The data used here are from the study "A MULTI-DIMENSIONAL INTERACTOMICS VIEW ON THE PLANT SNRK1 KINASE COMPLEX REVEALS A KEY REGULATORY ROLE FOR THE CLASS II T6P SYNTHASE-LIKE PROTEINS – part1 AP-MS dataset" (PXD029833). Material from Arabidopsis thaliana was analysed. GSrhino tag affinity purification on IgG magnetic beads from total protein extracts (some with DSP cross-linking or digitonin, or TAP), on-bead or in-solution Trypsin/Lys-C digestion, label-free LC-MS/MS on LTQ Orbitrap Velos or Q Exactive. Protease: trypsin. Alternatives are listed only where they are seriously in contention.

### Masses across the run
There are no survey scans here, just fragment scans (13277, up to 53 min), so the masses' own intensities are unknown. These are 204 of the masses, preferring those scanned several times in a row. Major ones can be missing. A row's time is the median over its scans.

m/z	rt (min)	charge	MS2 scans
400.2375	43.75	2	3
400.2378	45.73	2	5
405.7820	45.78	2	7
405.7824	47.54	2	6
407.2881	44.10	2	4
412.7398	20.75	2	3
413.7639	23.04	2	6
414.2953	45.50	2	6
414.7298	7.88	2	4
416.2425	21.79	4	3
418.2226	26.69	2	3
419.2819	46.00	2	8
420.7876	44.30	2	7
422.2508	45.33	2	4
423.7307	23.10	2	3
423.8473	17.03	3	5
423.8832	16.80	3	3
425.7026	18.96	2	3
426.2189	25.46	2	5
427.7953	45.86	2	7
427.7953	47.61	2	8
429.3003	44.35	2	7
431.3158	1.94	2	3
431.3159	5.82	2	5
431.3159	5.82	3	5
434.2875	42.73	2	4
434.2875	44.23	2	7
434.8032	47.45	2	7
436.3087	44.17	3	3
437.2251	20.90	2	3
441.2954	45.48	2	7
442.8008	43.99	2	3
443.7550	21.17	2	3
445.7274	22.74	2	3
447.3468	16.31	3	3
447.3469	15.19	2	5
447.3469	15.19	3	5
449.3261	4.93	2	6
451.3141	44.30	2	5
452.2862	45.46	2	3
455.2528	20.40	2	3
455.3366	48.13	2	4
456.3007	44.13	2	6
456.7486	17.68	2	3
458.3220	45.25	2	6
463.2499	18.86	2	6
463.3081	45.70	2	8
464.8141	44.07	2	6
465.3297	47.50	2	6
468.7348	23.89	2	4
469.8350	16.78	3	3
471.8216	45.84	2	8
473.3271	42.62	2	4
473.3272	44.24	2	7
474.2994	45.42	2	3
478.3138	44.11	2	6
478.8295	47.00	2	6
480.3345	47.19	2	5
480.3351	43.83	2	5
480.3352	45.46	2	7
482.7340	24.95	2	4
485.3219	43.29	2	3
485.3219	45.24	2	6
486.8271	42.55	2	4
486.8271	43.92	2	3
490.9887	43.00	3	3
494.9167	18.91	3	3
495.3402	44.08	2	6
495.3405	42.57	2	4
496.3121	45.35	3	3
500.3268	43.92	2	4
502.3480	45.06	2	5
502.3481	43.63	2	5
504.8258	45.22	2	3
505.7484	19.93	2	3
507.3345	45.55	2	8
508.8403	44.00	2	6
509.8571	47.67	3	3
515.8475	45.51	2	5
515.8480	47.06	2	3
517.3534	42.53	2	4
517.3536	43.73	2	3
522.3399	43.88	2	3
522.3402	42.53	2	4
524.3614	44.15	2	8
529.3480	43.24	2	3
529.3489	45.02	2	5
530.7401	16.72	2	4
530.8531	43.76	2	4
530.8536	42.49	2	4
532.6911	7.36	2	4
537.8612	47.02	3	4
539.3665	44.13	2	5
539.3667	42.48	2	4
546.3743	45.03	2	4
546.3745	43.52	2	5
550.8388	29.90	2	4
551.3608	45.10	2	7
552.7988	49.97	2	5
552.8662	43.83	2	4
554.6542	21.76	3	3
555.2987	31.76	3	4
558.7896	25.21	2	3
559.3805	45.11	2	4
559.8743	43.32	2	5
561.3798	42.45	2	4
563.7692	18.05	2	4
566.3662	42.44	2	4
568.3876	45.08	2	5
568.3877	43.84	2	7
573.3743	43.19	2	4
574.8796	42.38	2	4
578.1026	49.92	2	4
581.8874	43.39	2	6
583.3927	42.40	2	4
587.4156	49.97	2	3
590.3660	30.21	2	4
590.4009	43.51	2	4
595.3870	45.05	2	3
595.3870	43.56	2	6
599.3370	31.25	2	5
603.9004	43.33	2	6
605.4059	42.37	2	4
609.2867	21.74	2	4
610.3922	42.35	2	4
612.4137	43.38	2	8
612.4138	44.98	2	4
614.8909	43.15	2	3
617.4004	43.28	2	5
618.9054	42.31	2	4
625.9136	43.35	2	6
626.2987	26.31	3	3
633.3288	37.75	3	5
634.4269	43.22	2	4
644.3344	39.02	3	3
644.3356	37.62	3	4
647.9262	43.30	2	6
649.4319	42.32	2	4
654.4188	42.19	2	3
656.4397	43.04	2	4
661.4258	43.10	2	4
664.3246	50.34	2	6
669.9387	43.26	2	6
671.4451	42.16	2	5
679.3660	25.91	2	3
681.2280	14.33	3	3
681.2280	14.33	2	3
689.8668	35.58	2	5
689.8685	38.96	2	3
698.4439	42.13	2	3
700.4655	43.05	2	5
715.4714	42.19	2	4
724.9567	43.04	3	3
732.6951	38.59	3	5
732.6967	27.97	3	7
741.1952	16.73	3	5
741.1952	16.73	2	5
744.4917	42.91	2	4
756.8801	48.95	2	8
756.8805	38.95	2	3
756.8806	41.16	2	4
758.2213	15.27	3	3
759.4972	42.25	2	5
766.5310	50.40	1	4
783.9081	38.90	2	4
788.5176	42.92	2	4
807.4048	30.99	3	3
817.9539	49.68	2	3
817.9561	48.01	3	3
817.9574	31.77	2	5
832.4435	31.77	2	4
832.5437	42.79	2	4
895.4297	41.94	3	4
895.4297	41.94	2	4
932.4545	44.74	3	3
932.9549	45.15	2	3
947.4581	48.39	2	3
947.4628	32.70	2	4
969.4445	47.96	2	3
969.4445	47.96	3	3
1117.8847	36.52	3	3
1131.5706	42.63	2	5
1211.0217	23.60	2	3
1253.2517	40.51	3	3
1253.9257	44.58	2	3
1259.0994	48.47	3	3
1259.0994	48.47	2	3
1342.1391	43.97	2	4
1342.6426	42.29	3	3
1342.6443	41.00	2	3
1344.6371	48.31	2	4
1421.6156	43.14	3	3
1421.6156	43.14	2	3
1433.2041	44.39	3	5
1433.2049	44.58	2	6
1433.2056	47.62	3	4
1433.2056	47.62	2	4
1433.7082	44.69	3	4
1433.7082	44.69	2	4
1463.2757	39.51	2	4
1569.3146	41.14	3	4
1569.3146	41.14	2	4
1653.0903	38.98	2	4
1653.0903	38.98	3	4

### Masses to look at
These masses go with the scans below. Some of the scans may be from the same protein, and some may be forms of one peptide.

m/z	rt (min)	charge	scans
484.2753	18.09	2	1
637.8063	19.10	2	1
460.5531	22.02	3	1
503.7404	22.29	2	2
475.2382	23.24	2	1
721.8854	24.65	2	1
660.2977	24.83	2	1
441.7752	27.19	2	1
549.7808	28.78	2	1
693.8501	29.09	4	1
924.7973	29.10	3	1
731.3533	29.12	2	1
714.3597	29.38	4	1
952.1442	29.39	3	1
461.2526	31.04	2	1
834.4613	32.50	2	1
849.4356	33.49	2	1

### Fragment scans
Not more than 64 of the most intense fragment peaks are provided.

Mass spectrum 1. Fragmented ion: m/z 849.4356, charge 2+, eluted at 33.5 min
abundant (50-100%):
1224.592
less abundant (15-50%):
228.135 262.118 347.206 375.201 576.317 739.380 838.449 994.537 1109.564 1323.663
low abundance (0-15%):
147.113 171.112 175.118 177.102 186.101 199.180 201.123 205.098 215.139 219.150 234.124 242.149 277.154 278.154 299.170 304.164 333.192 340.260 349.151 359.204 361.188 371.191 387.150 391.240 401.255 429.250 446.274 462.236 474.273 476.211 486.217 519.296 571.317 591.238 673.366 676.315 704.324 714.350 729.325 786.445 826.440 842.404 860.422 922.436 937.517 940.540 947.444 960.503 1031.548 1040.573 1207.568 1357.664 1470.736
Peaks accounted for: 1224.592 (y11), 1323.663 (y12), 838.449 (y7), 739.380 (y6), 347.206 (a4), 994.537 (y9), 1109.564 (y10), 228.135 (b3), 576.317 (y5), 375.201 (b4), 262.118 (int(GGF)), 361.188 (int(GGFV)), 446.274 (a5), 171.112 (b2), 391.240 (y3), 177.102 (int(GF-CO)), 937.517 (y8), 278.154 (y2), 349.151 (int(YGQ)), 147.113 (y1), 1470.736 (y13), 474.273 (b5), 205.098 (int(GF)), 519.296 (y4), 299.170 (int(GQL)), 860.422 (b9), 1207.568 (y11-NH3), 462.236 (int(YGQL)), 387.150 (int(VDDG)), 371.191 (int(DGVV)), 304.164 (int(GFV)), 242.149 (int(QL)), 842.404 (b9-H2O), 704.324 (b7)
Rank 1: LGGFVDDGVVYGQLMK [very high]
Source protein: Pentatricopeptide repeat-containing protein At3g49240, mitochondrial (EMB1796, Q9M3A8)

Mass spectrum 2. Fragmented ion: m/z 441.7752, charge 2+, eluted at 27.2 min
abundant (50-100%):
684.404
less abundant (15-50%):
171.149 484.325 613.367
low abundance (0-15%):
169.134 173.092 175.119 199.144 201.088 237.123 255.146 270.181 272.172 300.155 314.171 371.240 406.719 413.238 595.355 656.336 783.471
Peaks accounted for: 684.404 (y6), 171.149 (a2), 484.325 (y4), 613.367 (y5), 199.144 (b2), 783.471 (y7), 272.172 (y2), 255.146 (y2-NH3), 371.240 (y3), 201.088 (int(AE)), 314.171 (int(AEL)), 175.119 (y1), 270.181 (b3), 173.092 (int(AE-CO)), 413.238 (int(VAEL)), 300.155 (int(VAE)), 595.355 (y5-H2O)
Rank 1: VVAELVPR [high] or VVAEIVPR [very low]
Source protein: GTPase LSG1-1 (LSG1-1, Q9SHS8)

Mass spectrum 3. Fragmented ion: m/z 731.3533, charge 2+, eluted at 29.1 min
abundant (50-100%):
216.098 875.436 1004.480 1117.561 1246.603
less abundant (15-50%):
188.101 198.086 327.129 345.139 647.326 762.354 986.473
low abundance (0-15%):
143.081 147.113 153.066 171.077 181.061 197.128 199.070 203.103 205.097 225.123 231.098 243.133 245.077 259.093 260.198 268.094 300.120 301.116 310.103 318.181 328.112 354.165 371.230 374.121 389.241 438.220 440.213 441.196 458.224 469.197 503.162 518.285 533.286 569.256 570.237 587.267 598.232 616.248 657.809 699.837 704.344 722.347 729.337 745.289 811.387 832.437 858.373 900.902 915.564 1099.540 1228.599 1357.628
Peaks accounted for: 1004.480 (y8), 1117.561 (y9), 216.098 (b2), 875.436 (y7), 1246.603 (y10), 762.354 (y6), 188.101 (a2), 327.129 (b3-H2O), 345.139 (b3), 647.326 (y5), 986.473 (y8-H2O), 198.086 (b2-H2O), 260.198 (y2), 1228.599 (y10-H2O), 518.285 (y4), 199.070 (b2-NH3), 243.133 (int(EL)), 231.098 (int(TE)), 458.224 (b4), 389.241 (y3), 147.113 (y1), 328.112 (b3-NH3), 722.347 (prec-H2O++), 371.230 (y3-H2O), 440.213 (b4-H2O), 503.162 (int(DEEE)), 259.093 (int(EE)), 570.237 (b5-NH3), 374.121 (int(DEE)), 1099.540 (y9-H2O), 569.256 (b5-H2O), 203.103 (int(TE-CO)), 441.196 (b4-NH3), 225.123 (int(EL-H2O)), 587.267 (b5), 245.077 (int(DE)), 438.220 (y7++)
Rank 1: NTELELDEEELK [very high]
Source protein: AT4g02720/T10P11_1 (MAS2, Q8S9I4)

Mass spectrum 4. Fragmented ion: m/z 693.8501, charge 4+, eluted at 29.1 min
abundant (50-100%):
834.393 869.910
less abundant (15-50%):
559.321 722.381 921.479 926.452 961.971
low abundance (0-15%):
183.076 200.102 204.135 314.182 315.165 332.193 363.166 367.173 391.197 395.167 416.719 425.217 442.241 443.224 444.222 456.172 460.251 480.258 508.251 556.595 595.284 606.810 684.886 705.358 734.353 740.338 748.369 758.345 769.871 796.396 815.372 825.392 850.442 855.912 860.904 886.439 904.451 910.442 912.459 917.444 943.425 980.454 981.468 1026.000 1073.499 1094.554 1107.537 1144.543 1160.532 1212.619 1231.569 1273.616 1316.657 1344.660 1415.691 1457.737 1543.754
Peaks accounted for: 869.910 (b18++), 834.393 (b17++), 722.381 (y6), 926.452 (b19++), 921.479 (y8), 559.321 (y5), 961.971 (b20++), 850.442 (y7), 1026.000 (b21++), 508.251 (b5), 395.167 (b4), 443.224 (y4-NH3), 460.251 (y4), 332.193 (y3), 1212.619 (b12), 200.102 (int(AQ)), 606.810 (b12++), 367.173 (a4), 904.451 (y8-NH3), 480.258 (a5), 315.165 (y3-NH3), 442.241 (y4-H2O), 595.284 (b6), 860.904 (b18-H2O++), 204.135 (y2), 758.345 (b7), 314.182 (y3-H2O), 748.369 (b15++), 740.338 (b7-H2O), 556.595 (b17+++), 825.392 (b17-H2O++), 456.172 (int(PGEGD)), 943.425 (b10), 815.372 (b8), 363.166 (int(AQY)), 705.358 (y6-NH3), 917.444 (b19-H2O++), 1107.537 (b22++), 391.197 (int(QYV)), 183.076 (b2-H2O)
Rank 1: AEGHISYGGALRPGEGDAIAQYVQQGK [very high]
Source protein: AT4g02720/T10P11_1 (MAS2, Q8S9I4)

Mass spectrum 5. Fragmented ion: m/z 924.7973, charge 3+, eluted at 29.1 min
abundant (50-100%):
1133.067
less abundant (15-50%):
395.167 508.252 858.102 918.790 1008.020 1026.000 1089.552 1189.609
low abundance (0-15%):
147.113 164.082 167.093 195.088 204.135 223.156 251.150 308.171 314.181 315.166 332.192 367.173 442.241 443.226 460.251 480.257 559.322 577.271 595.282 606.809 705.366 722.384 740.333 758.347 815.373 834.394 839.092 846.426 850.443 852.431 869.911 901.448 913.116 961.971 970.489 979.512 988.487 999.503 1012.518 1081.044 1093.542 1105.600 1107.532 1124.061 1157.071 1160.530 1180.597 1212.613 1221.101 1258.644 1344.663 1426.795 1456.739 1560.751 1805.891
Same neutral mass as scan 4, in a different charge state and at about the same time. Shared peaks include scan 4's b21++, b22++, y2, y3, y4, y5, y6 and y7.
Peaks accounted for: 1133.067 (y22++), 1189.609 (y23++), 1008.020 (y20++), 395.167 (b4), 508.252 (b5), 1089.552 (y21++), 858.102 (y25+++), 918.790 (prec-H2O+++), 1026.000 (b21++), 367.173 (a4), 1107.532 (b22++), 480.257 (a5), 869.911 (b18++), 1124.061 (y22-H2O++), 961.971 (b20++), 834.394 (b17++), 839.092 (y24+++), 979.512 (y19++), 460.251 (y4), 595.282 (b6), 1221.101 (b24++), 1157.071 (b23++), 332.192 (y3), 606.809 (b12++), 443.226 (y4-NH3), 1105.600 (y10), 204.135 (y2), 559.322 (y5), 758.347 (b7), 722.384 (y6), 315.166 (y3-NH3), 195.088 (int(GH)), 167.093 (int(GH-CO)), 740.333 (b7-H2O), 442.241 (y4-H2O), 1180.597 (y23-H2O++), 308.171 (int(GHI)), 1212.613 (b12), 850.443 (y7), 314.181 (y3-H2O), 577.271 (b6-H2O), 815.373 (b8), 251.150 (int(HI)), 223.156 (int(HI-CO)), 999.503 (y20-NH3++), 1081.044 (y21-NH3++), 147.113 (y1)
Rank 1: AEGHISYGGALRPGEGDAIAQYVQQGK [very high]
Source protein: AT4g02720/T10P11_1 (MAS2, Q8S9I4)

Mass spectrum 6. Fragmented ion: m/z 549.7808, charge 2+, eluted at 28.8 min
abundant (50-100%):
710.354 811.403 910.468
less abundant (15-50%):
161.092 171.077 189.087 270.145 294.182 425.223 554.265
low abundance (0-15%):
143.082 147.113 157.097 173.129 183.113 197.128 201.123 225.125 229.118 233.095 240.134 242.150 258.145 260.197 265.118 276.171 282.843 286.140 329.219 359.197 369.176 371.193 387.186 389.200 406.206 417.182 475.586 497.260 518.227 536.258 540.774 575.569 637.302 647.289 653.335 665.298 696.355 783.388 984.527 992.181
Peaks accounted for: 811.403 (y7), 710.354 (y6), 910.468 (y8), 270.145 (b3-H2O), 189.087 (b2), 425.223 (y3), 161.092 (a2), 294.182 (y2), 171.077 (b2-H2O), 554.265 (y4), 173.129 (int(TV-CO)), 201.123 (int(TV)), 387.186 (int(TGVE)), 653.335 (y5), 147.113 (y1), 286.140 (int(GVE)), 258.145 (int(VTG)), 536.258 (y4-H2O), 389.200 (b4), 497.260 (y9-H2O++), 371.193 (b4-H2O), 276.171 (y2-H2O), 417.182 (int(GVEM)), 157.097 (int(GV)), 229.118 (int(VE)), 540.774 (prec-H2O++), 240.134 (int(VTG-H2O)), 183.113 (int(TV-H2O)), 406.206 (y7++)
Rank 1: STVTGVEMFK [very high]
Source protein: Elongation factor Tu, mitochondrial (TUFA, Q9ZT91)

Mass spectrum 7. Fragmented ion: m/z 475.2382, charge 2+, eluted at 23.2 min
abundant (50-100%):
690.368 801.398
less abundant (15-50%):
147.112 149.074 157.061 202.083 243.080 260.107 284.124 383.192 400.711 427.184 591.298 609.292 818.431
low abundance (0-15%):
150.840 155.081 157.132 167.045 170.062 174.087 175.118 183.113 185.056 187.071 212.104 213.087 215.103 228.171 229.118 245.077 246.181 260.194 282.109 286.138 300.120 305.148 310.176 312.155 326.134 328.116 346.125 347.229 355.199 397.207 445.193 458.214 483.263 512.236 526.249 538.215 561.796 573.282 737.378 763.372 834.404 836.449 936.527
Peaks accounted for: 690.368 (y6), 801.398 (y7-NH3), 591.298 (y5), 818.431 (y7), 260.107 (b2), 147.112 (y1), 400.711 (y7-H2O++), 243.080 (b2-NH3), 347.229 (y3), 246.181 (y2), 328.116 (int(DET-H2O)), 245.077 (int(DE)), 445.193 (int(VDET)), 346.125 (int(DET)), 573.282 (y5-H2O), 215.103 (int(VD)), 228.171 (y2-H2O)
Rank 1: MQVDETVK [very high]
Source protein: AT4g02720/T10P11_1 (MAS2, Q8S9I4)

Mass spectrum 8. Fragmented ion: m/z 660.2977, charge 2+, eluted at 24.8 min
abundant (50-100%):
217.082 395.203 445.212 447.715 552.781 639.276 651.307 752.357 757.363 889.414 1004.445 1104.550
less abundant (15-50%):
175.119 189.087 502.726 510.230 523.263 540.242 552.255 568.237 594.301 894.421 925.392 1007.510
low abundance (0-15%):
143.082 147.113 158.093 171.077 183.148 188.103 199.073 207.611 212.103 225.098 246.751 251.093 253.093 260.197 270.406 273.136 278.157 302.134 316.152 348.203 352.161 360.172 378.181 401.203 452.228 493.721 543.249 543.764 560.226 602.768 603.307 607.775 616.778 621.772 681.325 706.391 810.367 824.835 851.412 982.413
Peaks accounted for: 752.357 (y6), 395.203 (y3), 1004.445 (y8), 639.276 (y5), 445.212 (y7++), 217.082 (b2), 889.414 (y7), 552.255 (y9++), 502.726 (y8++), 189.087 (a2), 510.230 (y4), 925.392 (b8), 540.242 (a5), 568.237 (b5), 175.119 (y1), 810.367 (b7), 616.778 (y10++), 681.325 (b6), 607.775 (y10-H2O++), 493.721 (y8-H2O++), 982.413 (b9), 352.161 (int(VDH)), 253.093 (int(DH)), 316.152 (b3), 225.098 (int(DH-CO)), 378.181 (y3-NH3), 543.249 (y9-H2O++), 199.073 (b2-H2O), 158.093 (y1-NH3)
Rank 1: SEVDHLEDGYR [very high]
Source protein: WRKY transcription factor 23 (WRKY23, O22900) (or a close relative)

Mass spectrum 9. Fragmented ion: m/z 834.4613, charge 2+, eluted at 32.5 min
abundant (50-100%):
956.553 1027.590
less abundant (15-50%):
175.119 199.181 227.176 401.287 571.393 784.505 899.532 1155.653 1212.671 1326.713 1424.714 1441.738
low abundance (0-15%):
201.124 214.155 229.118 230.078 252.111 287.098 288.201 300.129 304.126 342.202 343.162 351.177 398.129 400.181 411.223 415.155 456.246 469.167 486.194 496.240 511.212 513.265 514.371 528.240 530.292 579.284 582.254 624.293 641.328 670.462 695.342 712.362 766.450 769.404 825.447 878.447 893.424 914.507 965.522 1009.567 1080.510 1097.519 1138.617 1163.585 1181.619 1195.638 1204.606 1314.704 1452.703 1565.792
Peaks accounted for: 1027.590 (y10), 956.553 (y9), 1441.738 (y14), 1212.671 (y12), 571.393 (y5), 784.505 (y7), 1326.713 (y13), 199.181 (a2), 1155.653 (y11), 227.176 (b2), 401.287 (y3), 899.532 (y8), 175.119 (y1), 1424.714 (y14-NH3), 288.201 (y2), 342.202 (b3), 825.447 (prec-H2O++), 670.462 (y6), 624.293 (b6-NH3), 513.265 (b5), 1138.617 (y11-NH3), 712.362 (b7), 287.098 (int(DNG)), 400.181 (int(LDNG)), 230.078 (int(DN)), 229.118 (int(LD)), 496.240 (b5-NH3), 1195.638 (y12-NH3), 300.129 (int(NGQ)), 695.342 (b7-NH3), 415.155 (int(DNGQ)), 514.371 (y4), 456.246 (b4), 343.162 (int(LDN)), 201.124 (int(LD-CO)), 769.404 (y15-NH3++), 1097.519 (b11), 641.328 (b6)
Rank 1: ILDNGQAGDNVGLLLR [very high]
Source protein: Elongation factor Tu, mitochondrial (TUFA, Q9ZT91)

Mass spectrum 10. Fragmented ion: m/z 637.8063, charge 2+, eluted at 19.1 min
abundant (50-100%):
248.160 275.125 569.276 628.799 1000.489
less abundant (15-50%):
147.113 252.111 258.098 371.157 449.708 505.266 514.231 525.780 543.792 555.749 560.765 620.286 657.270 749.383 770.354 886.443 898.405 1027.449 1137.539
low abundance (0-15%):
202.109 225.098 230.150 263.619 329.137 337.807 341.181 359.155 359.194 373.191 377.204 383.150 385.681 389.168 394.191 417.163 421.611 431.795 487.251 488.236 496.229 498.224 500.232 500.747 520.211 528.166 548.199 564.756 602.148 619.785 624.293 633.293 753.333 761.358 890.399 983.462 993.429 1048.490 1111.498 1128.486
Peaks accounted for: 569.276 (y9++), 1000.489 (y8), 275.125 (b2), 628.799 (prec-H2O++), 248.160 (y2), 886.443 (y7), 371.157 (b3-H2O), 1027.449 (b8), 1137.539 (y9), 449.708 (b7++), 770.354 (b6), 657.270 (b5), 252.111 (int(HN)), 560.765 (y9-NH3++), 514.231 (b8++), 749.383 (y6), 147.113 (y1), 555.749 (b9-H2O++), 505.266 (y4), 898.405 (b7), 488.236 (y4-NH3), 359.194 (y3-H2O), 753.333 (b6-NH3), 383.150 (int(NHM)), 564.756 (b9++), 329.137 (b5++), 983.462 (y8-NH3), 487.251 (y4-H2O), 389.168 (b3), 500.747 (y8++), 230.150 (y2-H2O), 377.204 (y3), 1128.486 (b9), 385.681 (b6++), 373.191 (int(MIQ)), 520.211 (int(HNHM)), 359.155 (int(QET))
Rank 1: HHNHMIQETK [very high]
Source protein: GTPase LSG1-1 (LSG1-1, Q9SHS8)

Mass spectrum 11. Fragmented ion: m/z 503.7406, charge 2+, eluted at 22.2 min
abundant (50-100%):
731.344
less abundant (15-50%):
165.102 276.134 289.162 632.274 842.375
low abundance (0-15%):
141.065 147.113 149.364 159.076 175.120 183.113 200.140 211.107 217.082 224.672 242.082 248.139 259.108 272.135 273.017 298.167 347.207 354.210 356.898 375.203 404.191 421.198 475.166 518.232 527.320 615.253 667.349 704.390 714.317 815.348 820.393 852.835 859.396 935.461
Peaks accounted for: none
Rank 1: no peptide assigned

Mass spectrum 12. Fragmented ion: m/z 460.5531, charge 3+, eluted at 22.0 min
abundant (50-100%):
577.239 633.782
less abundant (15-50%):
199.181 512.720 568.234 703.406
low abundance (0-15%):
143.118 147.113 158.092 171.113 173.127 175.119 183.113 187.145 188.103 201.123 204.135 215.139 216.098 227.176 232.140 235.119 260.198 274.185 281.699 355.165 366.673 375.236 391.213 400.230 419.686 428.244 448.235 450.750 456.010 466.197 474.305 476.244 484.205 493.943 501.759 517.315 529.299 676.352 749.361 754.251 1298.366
Peaks accounted for: none
Rank 1: unknown

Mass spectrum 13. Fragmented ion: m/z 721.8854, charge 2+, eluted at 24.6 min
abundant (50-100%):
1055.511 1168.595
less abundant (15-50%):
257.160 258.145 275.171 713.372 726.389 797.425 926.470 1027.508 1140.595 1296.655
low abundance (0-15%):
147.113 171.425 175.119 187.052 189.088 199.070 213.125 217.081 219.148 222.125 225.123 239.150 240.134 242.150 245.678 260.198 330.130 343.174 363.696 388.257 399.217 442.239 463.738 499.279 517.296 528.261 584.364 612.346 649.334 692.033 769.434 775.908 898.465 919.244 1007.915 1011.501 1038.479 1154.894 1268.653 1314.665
Peaks accounted for: 1055.511 (b10), 1168.595 (b11), 713.372 (prec-NH3++), 1296.655 (b12), 926.470 (b9), 258.145 (y2-NH3), 275.171 (y2), 1140.595 (a11), 797.425 (b8), 257.160 (y2-H2O), 726.389 (b7), 388.257 (y3), 528.261 (b10++), 463.738 (b9++), 147.113 (y1), 517.296 (y4), 399.217 (b8++), 612.346 (b6), 242.150 (int(IQ)), 1038.479 (b10-NH3), 1268.653 (y12-H2O), 769.434 (a8), 343.174 (b3), 442.239 (b4), 330.130 (int(AEE)), 363.696 (b7++)
Rank 1: RGEVGLNAEEIQK [very high]
Source protein: AT4g02720/T10P11_1 (MAS2, Q8S9I4)

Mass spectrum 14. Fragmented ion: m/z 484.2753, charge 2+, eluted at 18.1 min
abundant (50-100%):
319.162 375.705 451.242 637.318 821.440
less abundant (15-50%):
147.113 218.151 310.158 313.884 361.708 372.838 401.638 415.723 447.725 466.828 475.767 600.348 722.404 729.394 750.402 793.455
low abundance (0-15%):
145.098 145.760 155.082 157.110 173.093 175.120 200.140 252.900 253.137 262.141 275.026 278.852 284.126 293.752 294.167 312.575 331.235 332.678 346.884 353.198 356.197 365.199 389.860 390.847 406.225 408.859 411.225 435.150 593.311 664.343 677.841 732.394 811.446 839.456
Peaks accounted for: 319.162 (b5++), 375.705 (b6++), 821.440 (b7), 637.318 (b5), 750.402 (b6), 722.404 (a6), 147.113 (y1), 218.151 (y2), 475.767 (prec-NH3++), 310.158 (b5-H2O++), 811.446 (y7), 411.225 (b7++), 406.225 (y7++), 294.167 (b2), 732.394 (b6-H2O), 262.141 (b4++), 200.140 (y2-H2O), 331.235 (y3), 253.137 (b4-H2O++)
Rank 1: RHQTNLAK [very high]
Source protein: At2g32600/T26B15.16 (At2g32600, O80897)

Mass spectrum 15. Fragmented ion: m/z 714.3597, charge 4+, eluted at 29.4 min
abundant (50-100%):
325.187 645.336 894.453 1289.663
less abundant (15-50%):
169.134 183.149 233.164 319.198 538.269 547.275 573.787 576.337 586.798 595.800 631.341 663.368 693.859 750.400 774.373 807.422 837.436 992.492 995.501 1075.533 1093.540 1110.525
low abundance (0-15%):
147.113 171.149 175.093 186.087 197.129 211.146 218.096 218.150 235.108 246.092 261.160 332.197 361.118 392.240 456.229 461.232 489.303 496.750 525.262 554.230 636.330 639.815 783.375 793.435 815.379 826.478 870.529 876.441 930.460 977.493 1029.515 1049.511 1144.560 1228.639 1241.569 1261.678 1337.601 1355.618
Peaks accounted for: 645.336 (b12++), 1289.663 (b12), 894.453 (y10), 325.187 (int(PIN)), 750.400 (y8), 547.275 (b10++), 1093.540 (b10), 538.269 (b10-H2O++), 995.501 (y11), 1075.533 (b10-H2O), 1110.525 (y12), 837.436 (y9), 663.368 (y7), 807.422 (b15++), 774.373 (y16-H2O++), 595.800 (b11++), 319.198 (y3), 183.149 (int(PI-CO)), 576.337 (y6), 693.859 (b13++), 169.134 (int(PV-CO)), 586.798 (b11-H2O++), 233.164 (a2), 992.492 (b9), 211.146 (int(PI)), 489.303 (y5), 261.160 (b2), 783.375 (y16++), 496.750 (b9++), 461.232 (b8++), 197.129 (int(PV)), 1337.601 (y14-H2O), 1355.618 (y14), 246.092 (int(NM)), 361.118 (int(NMD)), 147.113 (y1), 1241.569 (y13), 930.460 (b17++), 218.150 (y2), 977.493 (y11-H2O), 332.197 (b3), 876.441 (y10-H2O), 456.229 (int(PINM)), 218.096 (int(NM-CO)), 636.330 (b12-H2O++)
Rank 1: LFAIHHDSATPVPINMDTGSSSSGITAK [very high]
Source protein: GTPase LSG1-1 (LSG1-1, Q9SHS8)

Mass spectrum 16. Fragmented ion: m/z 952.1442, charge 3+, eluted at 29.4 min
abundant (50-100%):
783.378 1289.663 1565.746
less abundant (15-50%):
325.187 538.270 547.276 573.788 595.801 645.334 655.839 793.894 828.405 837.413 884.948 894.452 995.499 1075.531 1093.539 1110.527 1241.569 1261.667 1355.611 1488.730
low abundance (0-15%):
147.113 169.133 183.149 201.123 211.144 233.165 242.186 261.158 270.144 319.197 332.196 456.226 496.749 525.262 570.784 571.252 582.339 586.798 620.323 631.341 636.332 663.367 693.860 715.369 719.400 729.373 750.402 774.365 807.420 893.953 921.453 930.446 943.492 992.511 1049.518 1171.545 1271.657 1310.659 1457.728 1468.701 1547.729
The same neutral mass as scan 15, in a different charge state and at about the same time. The peaks in common include that scan's y7, y8, y10, y11, y12, y13, y14 and y16++.
Peaks accounted for: 1289.663 (b12), 783.378 (y16++), 1565.746 (y16), 1355.611 (y14), 1110.527 (y12), 1075.531 (b10-H2O), 894.452 (y10), 995.499 (y11), 1093.539 (b10), 645.334 (b12++), 1241.569 (y13), 538.270 (b10-H2O++), 325.187 (int(PIN)), 547.276 (b10++), 595.801 (b11++), 1261.667 (a12), 774.365 (y16-H2O++), 183.149 (int(PI-CO)), 750.402 (y8), 693.860 (b13++), 586.798 (b11-H2O++), 1468.701 (y15), 319.197 (y3), 571.252 (int(PINMD)), 921.453 (b8), 211.144 (int(PI)), 1271.657 (b12-H2O), 663.367 (y7), 456.226 (int(PINM)), 719.400 (b6), 261.158 (b2), 807.420 (b15++), 233.165 (a2), 201.123 (y2-NH3), 270.144 (int(ATP)), 582.339 (b5), 332.196 (b3), 1547.729 (y16-H2O), 496.749 (b9++), 147.113 (y1), 636.332 (b12-H2O++)
Rank 1: LFAIHHDSATPVPINMDTGSSSSGITAK [very high]
Source protein: GTPase LSG1-1 (LSG1-1, Q9SHS8)

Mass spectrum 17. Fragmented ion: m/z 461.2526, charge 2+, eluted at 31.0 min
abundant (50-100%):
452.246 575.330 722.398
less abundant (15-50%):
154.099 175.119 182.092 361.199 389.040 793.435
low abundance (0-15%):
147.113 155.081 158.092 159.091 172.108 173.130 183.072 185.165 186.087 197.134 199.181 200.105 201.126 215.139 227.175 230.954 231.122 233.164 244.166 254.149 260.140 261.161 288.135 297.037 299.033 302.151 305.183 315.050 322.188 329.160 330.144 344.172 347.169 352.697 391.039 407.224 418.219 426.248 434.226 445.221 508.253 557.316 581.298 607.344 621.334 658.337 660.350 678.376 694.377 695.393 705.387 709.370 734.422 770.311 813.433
Peaks accounted for: 722.398 (y5), 452.246 (prec-H2O++), 575.330 (y4), 182.092 (b2-H2O), 361.199 (y2), 175.119 (y1), 793.435 (y6), 233.164 (int(FL-CO)), 172.108 (a2), 557.316 (y4-H2O), 159.091 (Imm-W), 329.160 (b3-H2O), 158.092 (y1-NH3), 344.172 (y2-NH3), 288.135 (int(TW)), 200.105 (b2), 330.144 (b3-NH3), 260.140 (int(TW-CO)), 445.221 (y3-NH3), 347.169 (b3), 261.161 (int(FL)), 352.697 (y5-H2O++), 215.139 (int(LT))
Rank 1: QAFLTWR [very high]
Source protein: GTPase LSG1-1 (LSG1-1, Q9SHS8)

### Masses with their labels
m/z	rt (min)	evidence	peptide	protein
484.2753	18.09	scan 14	RHQTNLAK	At2g32600/T26B15.16 (O80897)
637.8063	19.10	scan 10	HHNHMIQETK	LSG1-1
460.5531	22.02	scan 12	no label	-
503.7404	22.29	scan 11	no label	-
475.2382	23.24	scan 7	MQVDETVK	MAS2
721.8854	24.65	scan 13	RGEVGLNAEEIQK	MAS2
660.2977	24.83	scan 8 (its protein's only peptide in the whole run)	SEVDHLEDGYR	WRKY23 (or a close relative) (rests on one peptide)
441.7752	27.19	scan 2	VVAELVPR	LSG1-1
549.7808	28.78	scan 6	STVTGVEMFK	TUFA
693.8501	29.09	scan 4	AEGHISYGGALRPGEGDAIAQYVQQGK	MAS2
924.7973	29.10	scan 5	AEGHISYGGALRPGEGDAIAQYVQQGK	MAS2
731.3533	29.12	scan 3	NTELELDEEELK	MAS2
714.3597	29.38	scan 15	LFAIHHDSATPVPINMDTGSSSSGITAK	LSG1-1
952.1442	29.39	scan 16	LFAIHHDSATPVPINMDTGSSSSGITAK	LSG1-1
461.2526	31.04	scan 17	QAFLTWR	LSG1-1
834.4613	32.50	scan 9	ILDNGQAGDNVGLLLR	TUFA
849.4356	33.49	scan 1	LGGFVDDGVVYGQLMK	EMB1796

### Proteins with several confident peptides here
- Scans 2, 10, 15, 16 and 17: 4 peptides of GTPase LSG1-1 (LSG1-1, Q9SHS8). These scans cover residues 16-25, 61-88, 128-134 and 391-398 of its 537 residues.
- Scans 3, 4, 5, 7 and 13: 4 peptides of AT4g02720/T10P11_1 (MAS2, Q8S9I4). These scans cover residues 244-263, 295-321 and 326-338 of its 422 residues.
- Scans 6 and 9: 2 peptides of Elongation factor Tu, mitochondrial (TUFA, Q9ZT91). These scans cover residues 314-323 and 325-340 of its 454 residues.